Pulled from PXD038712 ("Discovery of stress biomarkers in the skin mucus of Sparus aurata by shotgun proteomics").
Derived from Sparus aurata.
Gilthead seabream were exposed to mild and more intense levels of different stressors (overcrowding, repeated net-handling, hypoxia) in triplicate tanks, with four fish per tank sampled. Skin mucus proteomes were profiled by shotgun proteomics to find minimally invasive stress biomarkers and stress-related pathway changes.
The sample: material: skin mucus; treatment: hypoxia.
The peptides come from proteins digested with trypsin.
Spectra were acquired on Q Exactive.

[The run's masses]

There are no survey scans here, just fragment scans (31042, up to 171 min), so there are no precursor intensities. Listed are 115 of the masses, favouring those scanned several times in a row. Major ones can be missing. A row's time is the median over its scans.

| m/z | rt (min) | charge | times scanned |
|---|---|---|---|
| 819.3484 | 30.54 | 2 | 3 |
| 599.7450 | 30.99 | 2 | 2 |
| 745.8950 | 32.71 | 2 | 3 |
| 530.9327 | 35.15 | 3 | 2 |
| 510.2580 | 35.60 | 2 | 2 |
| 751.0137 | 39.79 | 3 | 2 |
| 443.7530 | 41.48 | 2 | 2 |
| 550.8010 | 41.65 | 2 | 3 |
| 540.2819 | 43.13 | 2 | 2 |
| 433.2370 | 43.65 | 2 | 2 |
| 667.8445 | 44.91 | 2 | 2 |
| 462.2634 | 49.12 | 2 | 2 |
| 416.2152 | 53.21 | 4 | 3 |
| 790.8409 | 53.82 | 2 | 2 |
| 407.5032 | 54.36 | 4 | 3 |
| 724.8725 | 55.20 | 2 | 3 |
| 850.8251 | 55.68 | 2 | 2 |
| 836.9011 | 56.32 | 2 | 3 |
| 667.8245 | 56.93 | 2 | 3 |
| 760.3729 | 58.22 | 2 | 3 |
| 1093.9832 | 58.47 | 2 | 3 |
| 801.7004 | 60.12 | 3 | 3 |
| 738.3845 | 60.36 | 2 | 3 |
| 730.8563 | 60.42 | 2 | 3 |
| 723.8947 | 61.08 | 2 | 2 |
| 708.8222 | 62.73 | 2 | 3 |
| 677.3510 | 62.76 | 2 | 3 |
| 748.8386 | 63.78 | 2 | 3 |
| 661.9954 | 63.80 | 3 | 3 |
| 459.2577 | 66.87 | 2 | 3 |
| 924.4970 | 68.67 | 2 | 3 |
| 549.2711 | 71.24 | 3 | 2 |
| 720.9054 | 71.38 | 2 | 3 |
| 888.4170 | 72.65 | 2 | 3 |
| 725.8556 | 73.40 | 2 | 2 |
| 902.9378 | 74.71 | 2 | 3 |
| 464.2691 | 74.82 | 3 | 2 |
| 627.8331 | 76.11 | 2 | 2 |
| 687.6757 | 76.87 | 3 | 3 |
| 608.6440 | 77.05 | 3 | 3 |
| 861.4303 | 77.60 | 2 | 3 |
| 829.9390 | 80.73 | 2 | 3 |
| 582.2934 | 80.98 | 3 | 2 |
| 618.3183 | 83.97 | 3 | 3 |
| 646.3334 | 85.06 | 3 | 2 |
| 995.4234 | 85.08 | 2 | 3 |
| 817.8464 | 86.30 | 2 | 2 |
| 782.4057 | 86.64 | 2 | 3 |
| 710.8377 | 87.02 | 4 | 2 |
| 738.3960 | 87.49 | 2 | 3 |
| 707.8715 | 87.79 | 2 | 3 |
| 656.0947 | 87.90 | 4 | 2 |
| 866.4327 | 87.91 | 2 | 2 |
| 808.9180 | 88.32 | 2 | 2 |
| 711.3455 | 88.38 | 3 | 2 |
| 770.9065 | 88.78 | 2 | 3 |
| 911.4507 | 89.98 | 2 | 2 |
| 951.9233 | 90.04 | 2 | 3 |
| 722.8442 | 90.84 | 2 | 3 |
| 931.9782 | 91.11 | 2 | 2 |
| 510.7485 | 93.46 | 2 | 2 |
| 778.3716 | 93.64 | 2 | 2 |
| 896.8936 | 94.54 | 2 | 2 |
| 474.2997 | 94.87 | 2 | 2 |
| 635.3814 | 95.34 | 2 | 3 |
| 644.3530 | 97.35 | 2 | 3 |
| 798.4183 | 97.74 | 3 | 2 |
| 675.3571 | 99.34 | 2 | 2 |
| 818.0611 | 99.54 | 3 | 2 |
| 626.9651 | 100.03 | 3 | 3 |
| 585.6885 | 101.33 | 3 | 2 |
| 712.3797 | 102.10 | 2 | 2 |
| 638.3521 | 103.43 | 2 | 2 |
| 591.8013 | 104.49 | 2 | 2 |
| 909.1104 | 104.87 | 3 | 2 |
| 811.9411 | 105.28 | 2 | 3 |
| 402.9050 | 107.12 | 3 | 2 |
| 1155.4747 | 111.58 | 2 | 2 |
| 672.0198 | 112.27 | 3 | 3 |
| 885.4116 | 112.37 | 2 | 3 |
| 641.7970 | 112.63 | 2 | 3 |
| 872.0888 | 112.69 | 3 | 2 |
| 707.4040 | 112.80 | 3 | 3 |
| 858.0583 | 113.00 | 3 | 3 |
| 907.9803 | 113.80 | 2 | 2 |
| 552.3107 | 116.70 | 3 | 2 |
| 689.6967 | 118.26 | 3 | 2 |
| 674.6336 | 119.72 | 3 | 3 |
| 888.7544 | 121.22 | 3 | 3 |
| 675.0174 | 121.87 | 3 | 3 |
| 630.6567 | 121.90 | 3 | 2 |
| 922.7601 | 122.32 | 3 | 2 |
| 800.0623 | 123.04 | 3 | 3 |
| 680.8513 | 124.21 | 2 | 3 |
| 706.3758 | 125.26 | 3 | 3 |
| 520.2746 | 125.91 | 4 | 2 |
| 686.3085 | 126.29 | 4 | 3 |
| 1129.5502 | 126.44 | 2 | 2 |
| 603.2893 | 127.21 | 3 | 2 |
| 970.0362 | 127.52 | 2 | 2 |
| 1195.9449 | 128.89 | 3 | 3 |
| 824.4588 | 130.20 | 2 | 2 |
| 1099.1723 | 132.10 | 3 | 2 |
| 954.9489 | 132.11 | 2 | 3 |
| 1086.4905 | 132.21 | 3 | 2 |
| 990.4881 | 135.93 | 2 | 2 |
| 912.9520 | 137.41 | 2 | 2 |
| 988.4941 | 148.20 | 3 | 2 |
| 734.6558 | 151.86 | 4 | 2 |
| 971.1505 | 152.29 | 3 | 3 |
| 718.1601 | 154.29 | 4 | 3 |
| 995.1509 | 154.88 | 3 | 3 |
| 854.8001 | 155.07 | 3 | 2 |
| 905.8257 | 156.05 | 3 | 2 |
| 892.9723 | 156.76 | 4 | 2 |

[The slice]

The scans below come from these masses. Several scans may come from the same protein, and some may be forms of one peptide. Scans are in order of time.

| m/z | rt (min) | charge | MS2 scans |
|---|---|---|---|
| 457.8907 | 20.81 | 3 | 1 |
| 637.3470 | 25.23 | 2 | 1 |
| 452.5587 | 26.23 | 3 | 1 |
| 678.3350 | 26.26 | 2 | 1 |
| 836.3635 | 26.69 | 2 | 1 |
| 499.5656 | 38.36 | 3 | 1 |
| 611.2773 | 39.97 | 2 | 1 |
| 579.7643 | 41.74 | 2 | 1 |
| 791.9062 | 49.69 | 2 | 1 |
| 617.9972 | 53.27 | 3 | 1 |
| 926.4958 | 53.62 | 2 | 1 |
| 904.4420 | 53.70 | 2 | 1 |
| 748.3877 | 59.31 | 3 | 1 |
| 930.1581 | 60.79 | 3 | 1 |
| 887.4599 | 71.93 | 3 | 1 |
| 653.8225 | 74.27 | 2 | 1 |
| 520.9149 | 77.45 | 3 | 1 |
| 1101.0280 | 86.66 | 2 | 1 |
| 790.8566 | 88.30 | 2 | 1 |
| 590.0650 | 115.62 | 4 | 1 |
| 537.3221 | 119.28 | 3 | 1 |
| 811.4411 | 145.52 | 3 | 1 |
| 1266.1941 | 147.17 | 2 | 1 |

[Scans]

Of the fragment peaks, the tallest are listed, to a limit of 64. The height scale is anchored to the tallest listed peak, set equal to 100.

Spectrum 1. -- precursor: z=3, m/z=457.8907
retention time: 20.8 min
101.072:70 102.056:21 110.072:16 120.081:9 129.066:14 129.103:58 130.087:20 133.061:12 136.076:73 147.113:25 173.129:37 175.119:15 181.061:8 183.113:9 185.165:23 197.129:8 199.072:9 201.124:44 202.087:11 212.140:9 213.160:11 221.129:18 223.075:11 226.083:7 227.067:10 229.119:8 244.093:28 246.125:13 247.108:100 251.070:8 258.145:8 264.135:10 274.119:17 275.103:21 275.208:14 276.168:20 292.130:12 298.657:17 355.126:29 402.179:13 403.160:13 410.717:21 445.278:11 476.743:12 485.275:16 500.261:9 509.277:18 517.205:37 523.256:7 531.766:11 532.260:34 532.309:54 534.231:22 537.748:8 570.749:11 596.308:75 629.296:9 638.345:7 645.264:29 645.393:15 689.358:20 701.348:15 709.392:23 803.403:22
Likeliest peptide: QYQDQLSSM(+15.99)KK
How sure: confident, 99%
Not ruled out: none
From: POF1B helix-loop-helix domain-containing protein (pof1b, A0A671VT07)
Peak identities: y5 596.308, imm. Y 136.076, a1 101.072, y1-H2O 129.103, y5-CH4SO 532.309, int. LS 201.124, int. LS-CO 173.129, b4-H2O 517.205, y9-NH3^2 532.260, b5-H2O 645.264, int. QD 244.093, y1 147.113, y6 709.392, b2-NH3 275.103, y7-NH3^2 410.717, y1-NH3 130.087, y4 509.277, b2-H2O 274.119, y5^2 298.657, y6-CH4SO 645.393, y2 275.208, b3-NH3 403.160, b3-H2O 402.179, y8^2 476.743, b2 292.130, y4-CH4SO 445.278, y9-H2O^2 531.766, a2 264.135, int. LS-H2O 183.113

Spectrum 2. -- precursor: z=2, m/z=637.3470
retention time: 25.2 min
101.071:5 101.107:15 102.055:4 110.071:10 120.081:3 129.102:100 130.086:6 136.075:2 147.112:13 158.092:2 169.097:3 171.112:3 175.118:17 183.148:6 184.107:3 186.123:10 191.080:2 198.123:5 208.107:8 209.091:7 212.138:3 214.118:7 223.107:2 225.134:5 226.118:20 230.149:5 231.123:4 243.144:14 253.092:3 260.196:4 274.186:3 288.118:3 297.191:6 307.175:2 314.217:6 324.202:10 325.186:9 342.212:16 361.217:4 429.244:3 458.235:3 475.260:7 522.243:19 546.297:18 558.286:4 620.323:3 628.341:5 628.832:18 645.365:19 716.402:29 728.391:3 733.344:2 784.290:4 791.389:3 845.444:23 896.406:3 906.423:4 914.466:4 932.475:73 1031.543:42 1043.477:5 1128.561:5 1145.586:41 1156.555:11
Likeliest peptide: KNVSEAVANSVR
How sure: confident, 99%
Not ruled out: none
From: Triosephosphate isomerase (TPI1, A0A671Y7U2)
Peak identities: y9 932.475, y10 1031.543, y11 1145.586, y7 716.402, y8 845.444, b2-NH3 226.118, y6 645.365, precursor-NH3^2 628.832, y5 546.297, y1 175.118, b3 342.212, a1 101.107, b2 243.144, b3-H2O 324.202, int. NV-CO 186.123, b3-NH3 325.186, int. NV 214.118, y4 475.260, a3 314.217, precursor-H2O^2 628.341, b2-H2O 225.134, y11-NH3 1128.561, b5 558.286, imm. E 102.055, y9-H2O 914.466, y3 361.217, b7 728.391, b4 429.244, y4-NH3 458.235, int. AV 171.112, y2 274.186, int. SEA 288.118, y1-NH3 158.092

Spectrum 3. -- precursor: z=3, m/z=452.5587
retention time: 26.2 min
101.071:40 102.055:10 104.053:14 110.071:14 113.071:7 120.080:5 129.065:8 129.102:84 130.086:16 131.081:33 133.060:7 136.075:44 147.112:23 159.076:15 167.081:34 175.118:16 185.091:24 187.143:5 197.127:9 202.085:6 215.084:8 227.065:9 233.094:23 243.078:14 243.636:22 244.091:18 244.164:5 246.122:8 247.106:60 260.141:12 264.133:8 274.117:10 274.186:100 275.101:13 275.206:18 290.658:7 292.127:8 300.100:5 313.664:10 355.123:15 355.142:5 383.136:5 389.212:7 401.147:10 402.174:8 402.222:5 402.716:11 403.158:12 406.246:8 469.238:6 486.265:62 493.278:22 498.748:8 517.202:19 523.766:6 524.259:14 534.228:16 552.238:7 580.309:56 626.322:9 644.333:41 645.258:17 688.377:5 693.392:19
Compared with scan 1, this peptide measures about 16.00 Da lighter. The peaks in common include that scan's b2, y1 and y2. Shifted by that mass, divided by the ion's charge: that scan's y4 to 493.278, y5 to 580.309, y5^2 to 290.658, y6 to 693.392.
Likeliest peptide: QYQDQLSSMKK
How sure: confident, 99%
Not ruled out: none
From: POF1B helix-loop-helix domain-containing protein (pof1b, A0A671VT07)
Peak identities: y1-H2O 129.102, y5 580.309, imm. Y 136.075, a1 101.071, y1 147.112, y4 493.278, b4-H2O 517.202, y6 693.392, y2 275.206, b5-H2O 645.258, y1-NH3 130.086, imm. M 104.053, y9-NH3^2 524.259, b2-NH3 275.101, b3-NH3 403.158, y7-NH3^2 402.716, b2-H2O 274.117, b2 292.127, y3 406.246, b3-H2O 402.174, a2 264.133, y5^2 290.658, y9-H2O^2 523.766, y7-H2O^2 402.222

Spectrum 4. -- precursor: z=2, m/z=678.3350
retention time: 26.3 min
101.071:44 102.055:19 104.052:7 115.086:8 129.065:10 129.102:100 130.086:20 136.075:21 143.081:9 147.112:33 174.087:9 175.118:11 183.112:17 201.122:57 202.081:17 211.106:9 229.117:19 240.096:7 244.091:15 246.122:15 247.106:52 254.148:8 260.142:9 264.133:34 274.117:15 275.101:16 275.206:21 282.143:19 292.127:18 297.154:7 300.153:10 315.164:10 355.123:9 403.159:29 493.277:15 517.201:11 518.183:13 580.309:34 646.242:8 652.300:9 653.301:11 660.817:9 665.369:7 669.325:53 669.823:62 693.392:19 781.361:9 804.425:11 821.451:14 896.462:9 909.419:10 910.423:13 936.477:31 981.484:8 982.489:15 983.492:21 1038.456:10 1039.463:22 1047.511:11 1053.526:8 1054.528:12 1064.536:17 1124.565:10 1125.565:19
The same neutral mass as scan 3, in a different charge state and at about the same time. Recurring here: that scan's b2, y1, y2, y4, y5 and y6.
Likeliest peptide: QYQDQLSSMKK
How sure: confident, 99%
Not ruled out: none
From: POF1B helix-loop-helix domain-containing protein (pof1b, A0A671VT07)
Peak identities: y1-H2O 129.102, precursor-NH3^2 669.823, int. LS 201.122, precursor-H2O^2 669.325, a1 101.071, a2 264.133, y5 580.309, y1 147.112, y8 936.477, b3-NH3 403.159, y2 275.206, imm. Y 136.075, y1-NH3 130.086, y5-NH3^2 282.143, y6 693.392, b2 292.127, y9 1064.536, int. LS-H2O 183.112, b2-NH3 275.101, int. QD 244.091, b2-H2O 274.117, y4 493.277, y7 821.451, b4-NH3 518.183, y9-NH3 1047.511, b4-H2O 517.201, y7-NH3 804.425, int. MK 260.142, b5-NH3 646.242, imm. M 104.052

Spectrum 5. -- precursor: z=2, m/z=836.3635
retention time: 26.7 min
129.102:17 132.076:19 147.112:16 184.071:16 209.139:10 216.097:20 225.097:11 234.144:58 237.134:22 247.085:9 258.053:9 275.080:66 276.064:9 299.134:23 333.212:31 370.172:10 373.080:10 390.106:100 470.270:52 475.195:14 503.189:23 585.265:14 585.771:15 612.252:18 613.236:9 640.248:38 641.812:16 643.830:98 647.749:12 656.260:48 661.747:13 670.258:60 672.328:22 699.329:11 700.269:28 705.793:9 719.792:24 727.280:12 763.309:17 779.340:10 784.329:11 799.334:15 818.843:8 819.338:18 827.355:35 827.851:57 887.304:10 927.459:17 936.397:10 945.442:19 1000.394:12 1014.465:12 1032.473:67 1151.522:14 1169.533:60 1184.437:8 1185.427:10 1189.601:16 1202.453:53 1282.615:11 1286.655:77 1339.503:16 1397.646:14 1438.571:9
Likeliest peptide: NC(+57.02)DIHSC(+57.02)ISDHVSK
How sure: confident, 99%
Not ruled out: none
From: POF1B helix-loop-helix domain-containing protein (pof1b, A0A671VT07)
Peak identities: b3 390.106, y9 1032.473, b2 275.080, y10 1169.533, b11^2 670.258, y2 234.144, precursor-NH3^2 827.851, b10 1202.453, y4 470.270, b5 640.248, precursor-H2O^2 827.355, y3 333.212, b12^2 719.792, b4 503.189, int. HV 237.134, y6 672.328, y8 945.442, a5 612.252, b13^2 763.309, y1-H2O 129.102, y1 147.112, y11^2 641.812, b11 1339.503, y10^2 iso1 585.771, y10-H2O 1151.522, y10^2 585.265, a4 475.195, y12 1397.646, b11-NH3^2 661.747, b8 1000.394, b6 727.280, y9-H2O 1014.465, int. HS 225.097, y11 1282.615, y12^2 699.329, y13^2 779.340, b3-NH3 373.080, b7 887.304, b10-NH3 1185.427, int. HV-CO 209.139, b2-NH3 258.053, a2 247.085, b12 1438.571, int. C(+57.02)D 276.064, b10-H2O 1184.437

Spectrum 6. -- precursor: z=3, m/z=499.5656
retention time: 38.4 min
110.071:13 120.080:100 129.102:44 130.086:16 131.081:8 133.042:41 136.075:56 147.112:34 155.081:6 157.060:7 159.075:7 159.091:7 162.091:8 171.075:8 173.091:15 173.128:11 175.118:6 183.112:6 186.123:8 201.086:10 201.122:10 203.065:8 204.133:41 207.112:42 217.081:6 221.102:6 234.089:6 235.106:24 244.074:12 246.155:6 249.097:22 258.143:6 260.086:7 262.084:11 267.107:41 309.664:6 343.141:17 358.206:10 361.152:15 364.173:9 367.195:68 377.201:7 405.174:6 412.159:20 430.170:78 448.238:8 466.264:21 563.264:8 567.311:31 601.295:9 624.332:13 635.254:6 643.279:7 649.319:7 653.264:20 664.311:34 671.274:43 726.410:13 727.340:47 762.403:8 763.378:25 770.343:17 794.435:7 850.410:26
Likeliest peptide: EHYPSGVC(+57.02)TVYGK
How sure: confident, 99%
Not ruled out: none
From: F-actin-capping protein subunit alpha (capza1a, A0A671TI53)
Peak identities: b3 430.170, y3 367.195, imm. Y 136.075, y6 727.340, y1-H2O 129.102, b6 671.274, y2 204.133, b2 267.107, imm. C(cam) 133.042, y1 147.112, y5 567.311, b2-H2O 249.097, y4 466.264, b3-H2O 412.159, b6-H2O 653.264, int. VC(+57.02)T-H2O 343.141, b7 770.343, y1-NH3 130.086, int. VC(+57.02)T 361.152, imm. H 110.071, int. C(+57.02)T-H2O 244.074, int. TV-CO 173.128, int. C(+57.02)T 262.084, int. TV 201.122, y6^2 364.173, y2-H2O 186.123, a6 643.279, int. YPSG 405.174, int. C(+57.02)T-CO 234.089, int. TV-H2O 183.112
Apparently also in the isolation window: FSVTDATEK, 2+, precursor 499.24. Ions: b2 235.106, y3 377.201, y4 448.238, y5 563.264, y6 664.311, y7 763.378, y8 850.410

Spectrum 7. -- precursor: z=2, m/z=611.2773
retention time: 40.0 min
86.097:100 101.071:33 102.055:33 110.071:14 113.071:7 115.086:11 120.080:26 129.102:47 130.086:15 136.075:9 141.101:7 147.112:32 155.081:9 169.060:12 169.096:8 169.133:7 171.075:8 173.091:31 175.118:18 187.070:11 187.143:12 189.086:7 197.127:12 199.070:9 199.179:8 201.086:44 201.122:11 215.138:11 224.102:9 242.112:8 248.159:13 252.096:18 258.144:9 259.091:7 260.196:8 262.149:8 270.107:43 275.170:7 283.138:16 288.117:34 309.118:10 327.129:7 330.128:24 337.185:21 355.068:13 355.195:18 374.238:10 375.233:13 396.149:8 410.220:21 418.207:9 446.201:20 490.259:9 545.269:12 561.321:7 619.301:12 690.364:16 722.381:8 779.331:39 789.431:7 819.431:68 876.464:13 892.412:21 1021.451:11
Likeliest peptide: AEEIC(+57.02)EDISR
How sure: confident, 99%
Not ruled out: none
From: Epidermal growth factor receptor kinase substrate 8-like protein 1 (LOC115571062, A0A671W3Y2)
Peak identities: imm. L/I 86.097, b2 201.086, y6 779.331, imm. E 102.055, a2 173.091, b3 330.128, y7 892.412, y1 175.118, y3 375.233, y5 619.301, y8 1021.451, y4 490.259, y2 262.149

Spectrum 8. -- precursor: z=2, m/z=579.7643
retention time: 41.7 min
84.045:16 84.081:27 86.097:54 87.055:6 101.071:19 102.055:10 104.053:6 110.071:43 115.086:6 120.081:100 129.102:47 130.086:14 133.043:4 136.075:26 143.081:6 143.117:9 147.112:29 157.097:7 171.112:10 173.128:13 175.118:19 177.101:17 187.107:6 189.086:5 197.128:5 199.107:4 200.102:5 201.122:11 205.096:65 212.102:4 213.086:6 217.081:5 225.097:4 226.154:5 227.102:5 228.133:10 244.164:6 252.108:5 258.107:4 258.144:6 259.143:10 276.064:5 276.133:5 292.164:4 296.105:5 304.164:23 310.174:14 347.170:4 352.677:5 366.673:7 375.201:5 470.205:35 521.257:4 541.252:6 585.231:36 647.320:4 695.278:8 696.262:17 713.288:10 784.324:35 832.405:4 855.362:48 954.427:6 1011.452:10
Likeliest peptide: FGVAAQN(+0.98)C(+57.02)YK
How sure: confident, 99%
Not ruled out: none
From: Triosephosphate isomerase (TPI1, A0A671Y7U2)
Peak identities: imm. F 120.081, b2 205.096, y7 855.362, y1-H2O 129.102, y4 585.231, y6 784.324, y3 470.205, y1 147.112, imm. K-NH3 84.081, imm. Y 136.075, b3 304.164, imm. Q 101.071, y5-NH3 696.262, a2 177.101, imm. Q-NH3 84.045, y1-NH3 130.086, y2 310.174, y5 713.288, y9 1011.452, int. GVA 228.133, int. VA 171.112, int. VA-CO 143.117, int. GV 157.097, int. AA-CO 115.086, int. AA 143.081, y8 954.427, int. N(+0.98)C(+57.02) 276.064, int. AQ 200.102, b4 375.201, imm. C(cam) 133.043, y2-H2O 292.164

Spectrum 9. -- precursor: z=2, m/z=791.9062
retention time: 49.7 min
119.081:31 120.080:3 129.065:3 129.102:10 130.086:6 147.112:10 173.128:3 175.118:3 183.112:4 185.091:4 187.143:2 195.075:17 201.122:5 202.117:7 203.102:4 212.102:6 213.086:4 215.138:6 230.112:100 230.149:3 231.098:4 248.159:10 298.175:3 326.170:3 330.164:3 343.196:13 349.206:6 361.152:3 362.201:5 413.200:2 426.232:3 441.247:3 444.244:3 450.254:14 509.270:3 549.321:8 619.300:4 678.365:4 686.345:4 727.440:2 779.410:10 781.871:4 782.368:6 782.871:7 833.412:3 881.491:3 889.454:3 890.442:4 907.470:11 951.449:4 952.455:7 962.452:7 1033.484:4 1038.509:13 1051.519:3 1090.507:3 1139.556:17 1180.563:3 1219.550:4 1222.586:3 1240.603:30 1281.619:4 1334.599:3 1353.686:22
Likeliest peptide: TQITTMQTEVTTTK
How sure: confident, 99%
Not ruled out: none
From: POF1B helix-loop-helix domain-containing protein (pof1b, A0A671VT07)
Peak identities: b2 230.112, y11 1240.603, y12 1353.686, y10 1139.556, y4 450.254, b3 343.196, y9 1038.509, y8 907.470, y7 779.410, y1 147.112, y2 248.159, y1-H2O 129.102, y5 549.321, a2 202.117, y1-NH3 130.086, y3 349.206, int. IT 215.138, b2-H2O 212.102, int. VT 201.122, y6 678.365, int. TT-H2O 185.091, y8-NH3 890.442, int. VT-H2O 183.112, int. TT 203.102, b2-NH3 213.086, int. TE 231.098, b4 444.244, b3-NH3 326.170, y11-H2O 1222.586, y8-H2O 889.454, int. VT-CO 173.128, y2-H2O 230.149, b4-H2O 426.232, int. TMQ 361.152, int. TEV 330.164, int. IT-CO 187.143
Apparently also in the isolation window: RDAETLFEAGENTK, 2+, precursor 790.88. Ions: y3 362.201, y6 619.300, b6 686.345, b7 833.412, b8 962.452, b9 1033.484, b10 1090.507, b11 1219.550

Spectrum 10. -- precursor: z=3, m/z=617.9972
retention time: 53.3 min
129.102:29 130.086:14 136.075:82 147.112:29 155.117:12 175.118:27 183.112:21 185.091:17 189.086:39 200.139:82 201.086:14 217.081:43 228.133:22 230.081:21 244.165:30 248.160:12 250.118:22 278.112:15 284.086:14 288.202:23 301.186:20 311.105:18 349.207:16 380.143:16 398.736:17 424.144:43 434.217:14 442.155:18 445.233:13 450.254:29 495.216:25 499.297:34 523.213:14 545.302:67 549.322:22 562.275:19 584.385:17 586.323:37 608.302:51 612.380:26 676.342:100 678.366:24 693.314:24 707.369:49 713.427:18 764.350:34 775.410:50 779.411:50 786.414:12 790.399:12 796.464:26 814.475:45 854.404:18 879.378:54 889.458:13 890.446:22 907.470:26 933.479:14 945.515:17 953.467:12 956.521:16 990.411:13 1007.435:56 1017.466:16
Relative to scan 9, the neutral mass is about 269.17 Da heavier. Recurring here: scan 9's y1, y2, y3, y4, y5, y6, y7 and y8. Shifted by that mass: that scan's b2 to 499.297 (b4 here), b3 to 612.380 (b5 here), b4 to 713.427 (b6 here).
Likeliest peptide: LRTQITTMQTEVTTTK
How sure: confident, 99%
Not ruled out: none
From: POF1B helix-loop-helix domain-containing protein (pof1b, A0A671VT07)
Peak identities: y7 779.411, b7 814.475, b4 499.297, y1 147.112, y4 450.254, y1-H2O 129.102, b7-H2O 796.464, b5 612.380, y8 907.470, y6 678.366, y8-NH3 890.446, y5 549.322, b6 713.427, b8 945.515, b7-H2O^2 398.736, a5 584.385, y3 349.207, y1-NH3 130.086, y8-H2O 889.458, y8-H2O^2 445.233, y2 248.160
Apparently also in the isolation window: NLQDAMQVC(+57.02)R, 2+, precursor 617.79. Ions: y1 175.118, b2 228.133, y3 434.217, y4 562.275, y5 693.314, y6 764.350, y7 879.378, y8 1007.435

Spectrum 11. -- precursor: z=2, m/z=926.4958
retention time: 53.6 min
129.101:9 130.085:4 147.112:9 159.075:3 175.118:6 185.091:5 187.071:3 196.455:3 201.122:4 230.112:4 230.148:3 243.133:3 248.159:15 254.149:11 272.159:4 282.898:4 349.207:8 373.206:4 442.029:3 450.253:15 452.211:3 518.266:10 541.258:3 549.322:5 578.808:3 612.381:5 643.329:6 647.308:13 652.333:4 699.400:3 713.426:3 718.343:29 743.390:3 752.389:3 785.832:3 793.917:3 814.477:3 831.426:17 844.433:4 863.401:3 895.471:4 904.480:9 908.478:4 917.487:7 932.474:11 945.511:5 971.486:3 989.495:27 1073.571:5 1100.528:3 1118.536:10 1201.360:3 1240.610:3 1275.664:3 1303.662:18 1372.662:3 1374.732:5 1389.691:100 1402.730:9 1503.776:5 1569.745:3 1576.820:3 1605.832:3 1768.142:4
The same neutral mass as scan 10, at another charge and at about the same time. Shared peaks include that scan's b6, b7, b8, y1, y2, y3, y4 and y5.
Likeliest peptide: LRTQITTMQTEVTTTK
How sure: confident, 99%
Not ruled out: none
From: POF1B helix-loop-helix domain-containing protein (pof1b, A0A671VT07)
Peak identities: b11 1303.662, y2 248.159, y4 450.253, y1-H2O 129.101, b12 1402.730, y1 147.112, y3 349.207, precursor-H2O^2 917.487, b11-H2O^2 643.329, b8 945.511, y5 549.322, b5 612.381, b13 1503.776, b9 1073.571, a12 1374.732, b15-H2O^2 844.433, y1-NH3 130.085, b11^2 652.333, b13-H2O^2 743.390, a11 1275.664, b10-H2O^2 578.808, y11 1240.610, b7 814.477, b14-H2O^2 793.917, b13^2 752.389, b6 713.426, y2-H2O 230.148

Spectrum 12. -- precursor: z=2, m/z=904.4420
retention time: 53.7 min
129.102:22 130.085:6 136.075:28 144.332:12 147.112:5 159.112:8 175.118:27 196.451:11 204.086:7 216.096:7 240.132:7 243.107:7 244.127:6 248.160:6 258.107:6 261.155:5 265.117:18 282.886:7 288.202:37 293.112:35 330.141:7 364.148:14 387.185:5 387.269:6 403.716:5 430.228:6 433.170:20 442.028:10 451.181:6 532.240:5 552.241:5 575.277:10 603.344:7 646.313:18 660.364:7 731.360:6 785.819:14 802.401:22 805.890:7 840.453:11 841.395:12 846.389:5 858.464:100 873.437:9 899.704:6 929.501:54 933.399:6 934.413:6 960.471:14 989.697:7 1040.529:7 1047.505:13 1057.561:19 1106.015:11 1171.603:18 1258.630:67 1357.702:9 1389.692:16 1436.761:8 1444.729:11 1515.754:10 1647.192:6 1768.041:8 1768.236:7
Likeliest peptide: YEASVSNQAPTGSEVIR
How sure: confident, 99%
Not ruled out: none
From: FAT atypical cadherin 2 (FAT2, A0A671USF8)
Peak identities: y8 858.464, y12 1258.630, y9 929.501, y2 288.202, b2 293.112, imm. Y 136.075, y1 175.118, b4-H2O 433.170, y10 1057.561, y11 1171.603, a2 265.117, b3 364.148, y8-H2O 840.453, y14 1444.729, y13 1357.702, y5 603.344, int. NQ 243.107, int. SNQ 330.141, y6 660.364, y10-NH3 1040.529, b9-NH3 933.399, b4 451.181, y3 387.269, int. EASV 387.185, b5-H2O 532.240

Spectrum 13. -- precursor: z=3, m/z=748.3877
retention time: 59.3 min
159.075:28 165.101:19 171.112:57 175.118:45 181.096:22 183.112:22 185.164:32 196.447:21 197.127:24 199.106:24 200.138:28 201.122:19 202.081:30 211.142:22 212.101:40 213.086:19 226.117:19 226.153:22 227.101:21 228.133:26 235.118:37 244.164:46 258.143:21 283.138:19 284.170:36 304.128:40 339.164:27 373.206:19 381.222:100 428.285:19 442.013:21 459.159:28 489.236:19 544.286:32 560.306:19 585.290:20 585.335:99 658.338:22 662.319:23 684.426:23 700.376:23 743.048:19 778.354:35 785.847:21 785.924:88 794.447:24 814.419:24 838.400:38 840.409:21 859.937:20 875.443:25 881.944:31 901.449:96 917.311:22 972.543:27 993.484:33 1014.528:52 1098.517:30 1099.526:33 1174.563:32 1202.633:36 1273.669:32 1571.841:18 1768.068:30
Likeliest peptide: AVGTADSAPTVATESTAKPPPFK
How sure: fairly confident, 85%
Not ruled out: AVGTADSAPTVATESTAKPPFPK [doubtful, 5%]
The order of two neighbouring residues is in doubt.
From: INO80 complex subunit C (INO80C, A0A671U6N1)
Peak identities (top candidate): y5 585.335, y15^2 785.924, b2 171.112, y11 1202.633, y12 1273.669, a3 200.138, y9 972.543, b3 228.133
Apparently also in the isolation window: SSFC(+57.02)LSNGVYPHK, 2+, precursor 748.36. Ions: y2 284.170, y3 381.222, y4 544.286, y6 700.376, y7 814.419, y8 901.449, y9 1014.528, y10 1174.563

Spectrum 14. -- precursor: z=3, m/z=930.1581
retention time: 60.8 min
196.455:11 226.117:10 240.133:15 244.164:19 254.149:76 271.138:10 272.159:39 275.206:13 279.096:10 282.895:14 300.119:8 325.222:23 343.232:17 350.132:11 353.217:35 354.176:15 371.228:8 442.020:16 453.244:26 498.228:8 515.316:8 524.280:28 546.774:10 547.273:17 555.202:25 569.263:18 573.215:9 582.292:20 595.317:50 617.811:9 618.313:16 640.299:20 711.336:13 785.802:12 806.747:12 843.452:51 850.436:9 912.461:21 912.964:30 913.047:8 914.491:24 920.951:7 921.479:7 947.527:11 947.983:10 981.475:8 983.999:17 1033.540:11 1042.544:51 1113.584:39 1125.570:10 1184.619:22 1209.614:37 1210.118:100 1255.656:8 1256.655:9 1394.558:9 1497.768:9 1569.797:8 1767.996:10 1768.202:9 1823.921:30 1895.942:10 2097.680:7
Likeliest peptide: LASVPAGGAVAAPSAAGGGAAAAGAAPAAAEEKK
How sure: fairly confident, 90%
Not ruled out: none
From: Large ribosomal subunit protein P2 (RPLP2, A0A671YV01)
Peak identities: y30^2 iso1 1210.118, b3-H2O 254.149, y11 1042.544, y8 843.452, y12 1113.584, b3 272.159, y30^2 1209.614, b4-H2O 353.217, y22 1823.921, y22^2 iso1 912.964, int. PAGGAV 453.244, y9 914.491, y13 1184.619, y22^2 912.461, a3 244.164, a4 343.232, int. AAP 240.133, int. PAGGA 354.176, y2 275.206, b12-H2O 947.527, int. GAAA 271.138, y23^2 947.983, y28^2 1125.570, int. PAG 226.117, y18 1497.768, y14 iso1 1256.655, b4 371.228, y14 1255.656

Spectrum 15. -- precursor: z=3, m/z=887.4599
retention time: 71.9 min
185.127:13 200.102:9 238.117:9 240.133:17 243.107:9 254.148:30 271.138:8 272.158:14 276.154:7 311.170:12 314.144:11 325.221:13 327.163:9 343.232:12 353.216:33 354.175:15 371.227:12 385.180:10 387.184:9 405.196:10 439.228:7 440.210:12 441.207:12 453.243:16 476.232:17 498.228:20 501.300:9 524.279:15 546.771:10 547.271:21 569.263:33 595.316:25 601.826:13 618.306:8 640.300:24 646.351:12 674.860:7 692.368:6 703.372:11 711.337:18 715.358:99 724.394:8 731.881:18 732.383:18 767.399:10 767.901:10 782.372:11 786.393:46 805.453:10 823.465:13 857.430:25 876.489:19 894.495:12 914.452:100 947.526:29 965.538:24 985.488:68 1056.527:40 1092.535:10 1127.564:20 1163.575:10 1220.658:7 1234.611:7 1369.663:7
Compared with scan 14, the neutral mass is about 128.09 Da lighter. Shared peaks include that scan's b3 and b4. Moved by the same mass: scan 14's y8 to 715.358 (y7 here), y9 to 786.393 (y8 here), y11 to 914.452 (y10 here), y12 to 985.488 (y11 here), y13 to 1056.527 (y12 here).
Likeliest peptide: LASVPAGGAVAAPSAAGGGAAAAGAAPAAAEEK
How sure: confident, 99%
Not ruled out: none
From: Large ribosomal subunit protein P2 (RPLP2, A0A671YV01)
Peak identities: y10 914.452, y7 715.358, y11 985.488, y8 786.393, y12 1056.527, b4-H2O 353.216, b3-H2O 254.148, b12-H2O 947.526, y9 857.430, b12 965.538, y5 547.271, y13 1127.564, b11-H2O 876.489, int. AAP 240.133, y4 476.232, int. PAGGAV 453.243, int. PAGGA 354.175, b3 272.158, b10 823.465, b2 185.127, b4 371.227, int. PAAAE 440.210, int. PSAAGG 441.207, int. AAPA 311.170, b11 894.495, a4 343.232, y3 405.196, b10-H2O 805.453, int. AGGG 243.107, int. AAG 200.102, int. AAPS 327.163, y3-H2O 387.184, int. GAAA 271.138, b9 724.394, y6 618.306, y2 276.154, y17 1369.663, b15 1220.658

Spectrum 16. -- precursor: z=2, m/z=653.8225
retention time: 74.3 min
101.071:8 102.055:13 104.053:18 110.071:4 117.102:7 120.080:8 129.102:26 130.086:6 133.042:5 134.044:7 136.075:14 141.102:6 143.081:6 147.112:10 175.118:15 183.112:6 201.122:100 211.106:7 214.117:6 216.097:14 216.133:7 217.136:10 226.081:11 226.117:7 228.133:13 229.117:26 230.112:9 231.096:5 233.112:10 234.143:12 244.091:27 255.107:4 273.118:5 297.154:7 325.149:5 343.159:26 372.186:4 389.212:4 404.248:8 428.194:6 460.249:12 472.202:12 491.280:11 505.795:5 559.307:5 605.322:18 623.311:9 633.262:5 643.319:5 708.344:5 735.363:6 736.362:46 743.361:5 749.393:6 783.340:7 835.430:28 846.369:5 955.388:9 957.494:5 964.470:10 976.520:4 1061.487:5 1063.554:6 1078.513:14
Likeliest peptide: DINEVMNSGLSK
How sure: fairly confident, 90%
Not ruled out: none
From: Large ribosomal subunit protein P2 (RPLP2, A0A671YV01)
Peak identities: a2 201.122, y7 736.362, y8 835.430, int. NE 244.091, b3 343.159, b2 229.117, y1-H2O 129.102, imm. M 104.053, y6 605.322, y10 1078.513, int. NE-CO 216.097, int. IN 228.133, imm. E 102.055, b4 472.202, y2 234.143, y5 491.280, int. NE-H2O 226.081, y1 147.112, y9 964.470, y4 404.248, b2-H2O 211.106, y2-H2O 216.133, y1-NH3 130.086, b3-H2O 325.149, y10-NH3 1061.487, int. NSGL 372.186

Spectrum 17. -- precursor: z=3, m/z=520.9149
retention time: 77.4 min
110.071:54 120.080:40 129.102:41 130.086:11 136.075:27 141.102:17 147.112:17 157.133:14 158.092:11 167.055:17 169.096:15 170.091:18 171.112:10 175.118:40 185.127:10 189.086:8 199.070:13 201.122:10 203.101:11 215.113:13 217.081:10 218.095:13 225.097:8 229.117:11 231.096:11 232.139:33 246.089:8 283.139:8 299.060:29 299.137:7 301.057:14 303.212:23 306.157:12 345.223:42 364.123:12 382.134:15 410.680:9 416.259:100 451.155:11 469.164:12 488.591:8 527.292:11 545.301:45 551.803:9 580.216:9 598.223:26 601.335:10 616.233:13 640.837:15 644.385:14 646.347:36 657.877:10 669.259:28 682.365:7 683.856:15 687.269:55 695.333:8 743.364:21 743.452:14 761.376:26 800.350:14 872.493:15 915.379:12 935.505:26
Likeliest peptide: EDHSFALDTEALGR
How sure: confident, 99%
Not ruled out: none
From: Atlastin 3 (ATL3, A0A671UMT4)
Peak identities: y4 416.259, b6 687.269, imm. H 110.071, y5 545.301, y3 345.223, y1 175.118, imm. F 120.080, y6 646.347, y2 232.139, b6-H2O 669.259, y7 761.376, b5-H2O 598.223, y7-H2O 743.364, b3 382.134, int. AL-CO 157.133, b7 800.350, b5 616.233, y2-NH3 215.113, b8 915.379, b4 469.164, b3-H2O 364.123, b4-H2O 451.155, int. TE-CO 203.101, y1-NH3 158.092, y5-H2O 527.292, int. LD 229.117, int. TE 231.096, int. LD-CO 201.122, int. LG 171.112, a2 217.081, int. AL 185.127, int. HS 225.097

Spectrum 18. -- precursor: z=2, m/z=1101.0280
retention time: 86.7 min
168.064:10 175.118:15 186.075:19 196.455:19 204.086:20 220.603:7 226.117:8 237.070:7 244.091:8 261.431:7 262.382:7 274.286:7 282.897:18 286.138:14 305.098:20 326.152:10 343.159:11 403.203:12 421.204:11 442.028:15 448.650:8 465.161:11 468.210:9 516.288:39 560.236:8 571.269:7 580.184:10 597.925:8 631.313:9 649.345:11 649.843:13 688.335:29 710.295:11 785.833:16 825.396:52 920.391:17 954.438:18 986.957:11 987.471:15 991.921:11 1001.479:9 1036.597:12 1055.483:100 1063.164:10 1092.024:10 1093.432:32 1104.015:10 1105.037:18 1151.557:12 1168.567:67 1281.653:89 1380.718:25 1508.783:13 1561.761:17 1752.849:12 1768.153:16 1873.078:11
Likeliest peptide: IDGYEDQVLITEHGDLGNGR
How sure: confident, 99%
Not ruled out: none
From: F-actin-capping protein subunit alpha (capza1a, A0A671TI53)
Peak identities: y10 1055.483, y12 1281.653, y11 1168.567, y8 825.396, y5 516.288, y7 688.335, y13 1380.718, y9 954.438, b8 920.391, y1 175.118, b3 286.138, y14 1508.783, y4 403.203, y16 1752.849, int. DGYE 465.161, y18^2 986.957, int. DQV 343.159, precursor-H2O^2 1092.024, y6 631.313, int. DQ 244.091, b5-H2O 560.236

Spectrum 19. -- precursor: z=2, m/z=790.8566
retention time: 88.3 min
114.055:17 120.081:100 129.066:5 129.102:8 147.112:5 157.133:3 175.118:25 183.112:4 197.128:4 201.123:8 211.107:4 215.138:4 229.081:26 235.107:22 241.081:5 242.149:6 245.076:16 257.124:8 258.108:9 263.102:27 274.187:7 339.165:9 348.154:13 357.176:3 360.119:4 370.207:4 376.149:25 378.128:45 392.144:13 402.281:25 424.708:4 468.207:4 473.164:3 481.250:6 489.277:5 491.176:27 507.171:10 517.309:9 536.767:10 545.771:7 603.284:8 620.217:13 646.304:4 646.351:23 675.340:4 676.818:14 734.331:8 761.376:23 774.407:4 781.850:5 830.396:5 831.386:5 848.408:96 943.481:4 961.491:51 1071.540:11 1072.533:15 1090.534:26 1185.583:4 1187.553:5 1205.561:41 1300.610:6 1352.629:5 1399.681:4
Likeliest peptide: (+42.01)-ADFDELSDEDKVR
How sure: confident, 99%
Not ruled out: none
From: F-actin-capping protein subunit alpha (capza1a, A0A671TI53)
Peak identities: imm. F 120.081, y7 848.408, y8 961.491, int. DFD 378.128, y10 1205.561, int. DF 263.102, b4 491.176, b2 229.081, y9 1090.534, b3 376.149, y1 175.118, y3 402.281, y6 761.376, y5 646.351, int. DF-CO 235.107, b1 114.055, int. DE 245.076, y9-H2O 1072.533, y11^2 676.818, b5 620.217, a3 348.154, int. FDE 392.144, y9-H2O^2 536.767, int. DFDE 507.171, y4 517.309, y10^2 603.284, int. LS 201.123, y12^2 734.331, y2 274.187, y9^2 545.771, y8^2 481.250, precursor-H2O^2 781.850, y11 1352.629, y10-H2O 1187.553, y7-H2O 830.396, y7-NH3 831.386, y7^2 424.708, int. LS-H2O 183.112, y8-H2O 943.481, b4-H2O 473.164
Apparently also in the isolation window: EVQELGAQIVDNPAEVADKADR, 3+, precursor 789.73. Ions: b3 357.176, y4 489.277, y6 675.340, y7 774.407, y10 1071.540, y11 1185.583, y12 1300.610, y13 1399.681

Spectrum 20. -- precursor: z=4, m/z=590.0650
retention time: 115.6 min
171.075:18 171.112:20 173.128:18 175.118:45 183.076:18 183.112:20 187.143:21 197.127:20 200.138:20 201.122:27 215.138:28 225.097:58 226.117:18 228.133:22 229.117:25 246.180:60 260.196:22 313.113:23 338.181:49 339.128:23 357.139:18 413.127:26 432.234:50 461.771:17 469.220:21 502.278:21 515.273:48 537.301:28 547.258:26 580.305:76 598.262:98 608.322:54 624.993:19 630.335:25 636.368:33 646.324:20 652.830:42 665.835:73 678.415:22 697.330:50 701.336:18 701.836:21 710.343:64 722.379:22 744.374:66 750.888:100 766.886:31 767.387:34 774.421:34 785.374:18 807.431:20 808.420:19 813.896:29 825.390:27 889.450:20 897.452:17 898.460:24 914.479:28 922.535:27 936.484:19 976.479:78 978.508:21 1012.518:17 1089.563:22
Likeliest peptide: RPFTQNLGLDSVGIELDNRGR
How sure: confident, 99%
Not ruled out: none
From: Dihydrolipoyl dehydrogenase (DLD, A0A671UEK6)
Peak identities: y14^2 750.888, y12^2 665.835, b6 744.374, y11^2 608.322, y9^2 515.273, y1 175.118, b8 914.479, b5 630.335, y13^2 722.379, b4 502.278, y15^2 807.431, y9-NH3 1012.518, b8-NH3 897.452

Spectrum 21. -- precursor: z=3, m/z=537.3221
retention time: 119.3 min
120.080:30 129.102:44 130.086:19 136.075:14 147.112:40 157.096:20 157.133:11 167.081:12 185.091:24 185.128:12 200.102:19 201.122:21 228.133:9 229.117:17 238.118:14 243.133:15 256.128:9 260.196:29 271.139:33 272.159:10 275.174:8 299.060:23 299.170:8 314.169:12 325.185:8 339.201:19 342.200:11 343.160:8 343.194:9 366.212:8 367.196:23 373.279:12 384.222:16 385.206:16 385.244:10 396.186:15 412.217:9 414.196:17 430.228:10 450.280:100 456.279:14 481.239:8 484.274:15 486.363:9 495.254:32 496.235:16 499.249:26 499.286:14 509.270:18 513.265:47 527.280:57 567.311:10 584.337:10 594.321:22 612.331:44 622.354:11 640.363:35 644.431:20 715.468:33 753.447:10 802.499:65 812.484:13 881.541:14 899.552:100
Likeliest peptide: QAAIEVVPSASALIIK
How sure: confident, 99%
Not ruled out: none
From: Large ribosomal subunit protein uL11 (RPL12, A0A671X112)
Peak identities: y9 899.552, y9^2 450.280, y8 802.499, int. PSASAL 527.280, b5 513.265, b6 612.331, y1-H2O 129.102, y1 147.112, y7 715.468, b3 271.139, b5-H2O 495.254, y2 260.196, int. PS 185.091, b4-NH3 367.196, b6-H2O 594.321, int. EV-CO 201.122, int. PS-CO 157.096, y6 644.431, b2 200.102, y1-NH3 130.086, int. PSASA 414.196, int. EV 229.117, int. AAIE 385.206, b4 384.222, b5-NH3 496.235, int. IE 243.133, int. PSA-H2O 238.118, y9-H2O 881.541, int. AIE 314.169, y3 373.279, int. AI 185.128, int. PS-H2O 167.081, int. AI-CO 157.133, int. IEV 342.200, int. SAL 272.159, a6 584.337, int. SALI 385.244, y4 486.363, int. PSA 256.128, int. ASAL 343.194, int. PSAS 343.160, b4-H2O 366.212

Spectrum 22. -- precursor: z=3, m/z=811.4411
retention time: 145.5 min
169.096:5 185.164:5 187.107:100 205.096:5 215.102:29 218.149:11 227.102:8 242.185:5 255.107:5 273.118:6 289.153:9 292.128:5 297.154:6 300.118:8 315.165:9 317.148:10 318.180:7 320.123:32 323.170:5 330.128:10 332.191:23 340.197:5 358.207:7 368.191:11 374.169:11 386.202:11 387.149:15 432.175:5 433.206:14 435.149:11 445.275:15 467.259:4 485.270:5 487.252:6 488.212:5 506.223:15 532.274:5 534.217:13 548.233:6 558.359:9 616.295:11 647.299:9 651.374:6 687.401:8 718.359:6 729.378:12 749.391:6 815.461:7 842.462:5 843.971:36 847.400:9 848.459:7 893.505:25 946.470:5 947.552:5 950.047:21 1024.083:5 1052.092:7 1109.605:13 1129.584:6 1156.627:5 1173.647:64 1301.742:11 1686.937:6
Likeliest peptide: DVDGFLVGGASLKPEFIEIINAK
How sure: confident, 99%
Not ruled out: none
From: Triosephosphate isomerase (TPI1, A0A671Y7U2)
Peak identities: a2 187.107, y10 1173.647, y16^2 843.971, int. DGF 320.123, b2 215.102, y17^2 893.505, y3 332.191, y18^2 950.047, y4 445.275, a5 506.223, b4 387.149, int. DGFL 433.206, y21^2 1109.605, b5 534.217, int. PEFIEI 729.378, y2 218.149, int. PEFIE 616.295, y11 1301.742, int. PEF 374.169, b3 330.128, b6 647.299, y5 558.359, y3-NH3 315.165, y6 687.401, int. PE 227.102, int. GFL 318.180, y20^2 1052.092, y15^2 815.461, int. PEFI 487.252, y16 1686.937, y11^2 651.374, int. GGAS 273.118, int. LK 242.185, y8 947.552, y10-NH3 1156.627, int. GF 205.096

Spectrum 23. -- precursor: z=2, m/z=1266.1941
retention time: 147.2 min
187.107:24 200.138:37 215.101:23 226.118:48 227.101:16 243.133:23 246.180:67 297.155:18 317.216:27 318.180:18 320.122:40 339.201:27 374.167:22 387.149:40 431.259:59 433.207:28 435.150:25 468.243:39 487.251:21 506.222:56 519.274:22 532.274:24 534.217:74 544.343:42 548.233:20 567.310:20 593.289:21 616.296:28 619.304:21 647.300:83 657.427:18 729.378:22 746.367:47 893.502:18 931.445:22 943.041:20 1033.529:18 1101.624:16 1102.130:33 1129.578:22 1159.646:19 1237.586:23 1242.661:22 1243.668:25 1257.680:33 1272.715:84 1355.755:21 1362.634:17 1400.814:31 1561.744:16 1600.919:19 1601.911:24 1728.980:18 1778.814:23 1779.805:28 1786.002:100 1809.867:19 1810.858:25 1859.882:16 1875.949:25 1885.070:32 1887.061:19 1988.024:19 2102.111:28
Relative to scan 22, the neutral mass is about 99.07 Da heavier. Recurring here: that scan's b2, b4, b5 and b6. Shifted by that mass: that scan's y2 to 317.216 (y3 here), y3 to 431.259 (y4 here), y4 to 544.343 (y5 here), y5 to 657.427 (y6 here), y10 to 1272.715 (y11 here).
Likeliest peptide: DVDGFLVGGASLKPEFIEIINAKV
How sure: confident, 99%
Not ruled out: none
From: Triosephosphate isomerase (TPI1, A0A671Y7U2)
Peak identities: y17 1786.002, y11 1272.715, b6 647.300, b5 534.217, y2 246.180, y4 431.259, a5 506.222, b7 746.367, y5 544.343, int. DGF 320.122, b4 387.149, int. AK 200.138, precursor-NH3^2 1257.680, y21^2 iso1 1102.130, y18 1885.070, y12 1400.814, int. PEFIE 616.296, int. DGFL 433.207, y3 317.216, y14 iso1 1601.911, a2 187.107, b2 215.101, int. IE 243.133, int. PEF 374.167, b10 931.445, int. PEFIEI 729.378, int. PEFI 487.251, a6 619.304, y18^2 943.041, b19 1988.024, y14 1600.919, y16 1728.980, int. GFL 318.180, y6 657.427, y17^2 893.502, y21^2 1101.624, int. PE 227.101

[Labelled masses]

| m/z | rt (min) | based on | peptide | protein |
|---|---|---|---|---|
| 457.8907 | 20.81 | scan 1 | QYQDQLSSM(+15.99)KK | pof1b |
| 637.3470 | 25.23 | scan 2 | KNVSEAVANSVR | TPI1 |
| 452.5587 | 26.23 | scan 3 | QYQDQLSSMKK | pof1b |
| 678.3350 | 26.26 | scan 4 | QYQDQLSSMKK | pof1b |
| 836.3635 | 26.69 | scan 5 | NC(+57.02)DIHSC(+57.02)ISDHVSK | pof1b |
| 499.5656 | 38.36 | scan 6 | EHYPSGVC(+57.02)TVYGK | capza1a |
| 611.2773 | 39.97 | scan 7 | AEEIC(+57.02)EDISR | Epidermal growth factor receptor kinase substrate 8-like protein 1 (A0A671W3Y2) |
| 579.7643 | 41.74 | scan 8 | FGVAAQN(+0.98)C(+57.02)YK | TPI1 |
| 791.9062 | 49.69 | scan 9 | TQITTMQTEVTTTK | pof1b |
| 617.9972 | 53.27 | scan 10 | LRTQITTMQTEVTTTK | pof1b |
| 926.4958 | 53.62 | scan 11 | LRTQITTMQTEVTTTK | pof1b |
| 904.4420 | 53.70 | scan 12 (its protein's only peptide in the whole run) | YEASVSNQAPTGSEVIR | FAT2 (rests on one peptide) |
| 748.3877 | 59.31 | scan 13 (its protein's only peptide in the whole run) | AVGTADSAPTVATESTAKPPPFK | INO80C (rests on one peptide) |
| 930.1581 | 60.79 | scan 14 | LASVPAGGAVAAPSAAGGGAAAAGAAPAAAEEKK | RPLP2 |
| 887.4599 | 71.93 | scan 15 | LASVPAGGAVAAPSAAGGGAAAAGAAPAAAEEK | RPLP2 |
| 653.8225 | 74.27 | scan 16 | DINEVMNSGLSK | RPLP2 |
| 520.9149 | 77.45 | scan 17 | EDHSFALDTEALGR | ATL3 |
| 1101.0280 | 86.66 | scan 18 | IDGYEDQVLITEHGDLGNGR | capza1a |
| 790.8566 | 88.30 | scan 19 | (+42.01)-ADFDELSDEDKVR | capza1a |
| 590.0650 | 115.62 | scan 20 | RPFTQNLGLDSVGIELDNRGR | DLD |
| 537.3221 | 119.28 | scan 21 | QAAIEVVPSASALIIK | RPL12 |
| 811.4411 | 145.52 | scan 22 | DVDGFLVGGASLKPEFIEIINAK | TPI1 |
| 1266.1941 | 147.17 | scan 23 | DVDGFLVGGASLKPEFIEIINAKV | TPI1 |

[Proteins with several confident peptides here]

- Scans 1, 3, 4, 5, 9, 10 and 11: 4 peptides of POF1B helix-loop-helix domain-containing protein (pof1b, A0A671VT07). These scans cover residues 17-30, 212-222 and 231-246 of its 348 residues.
- Scans 2, 8, 22 and 23: 4 peptides of Triosephosphate isomerase (TPI1, A0A671Y7U2). These scans cover residues 49-58, 184-195 and 215-238 of its 238 residues.
- Scans 6, 18 and 19: 3 peptides of F-actin-capping protein subunit alpha (capza1a, A0A671TI53). These scans cover residues 2-14, 66-85 and 133-145 of its 285 residues.
- Scans 14, 15 and 16: 3 peptides of Large ribosomal subunit protein P2 (RPLP2, A0A671YV01). These scans cover residues 50-95 of its 115 residues.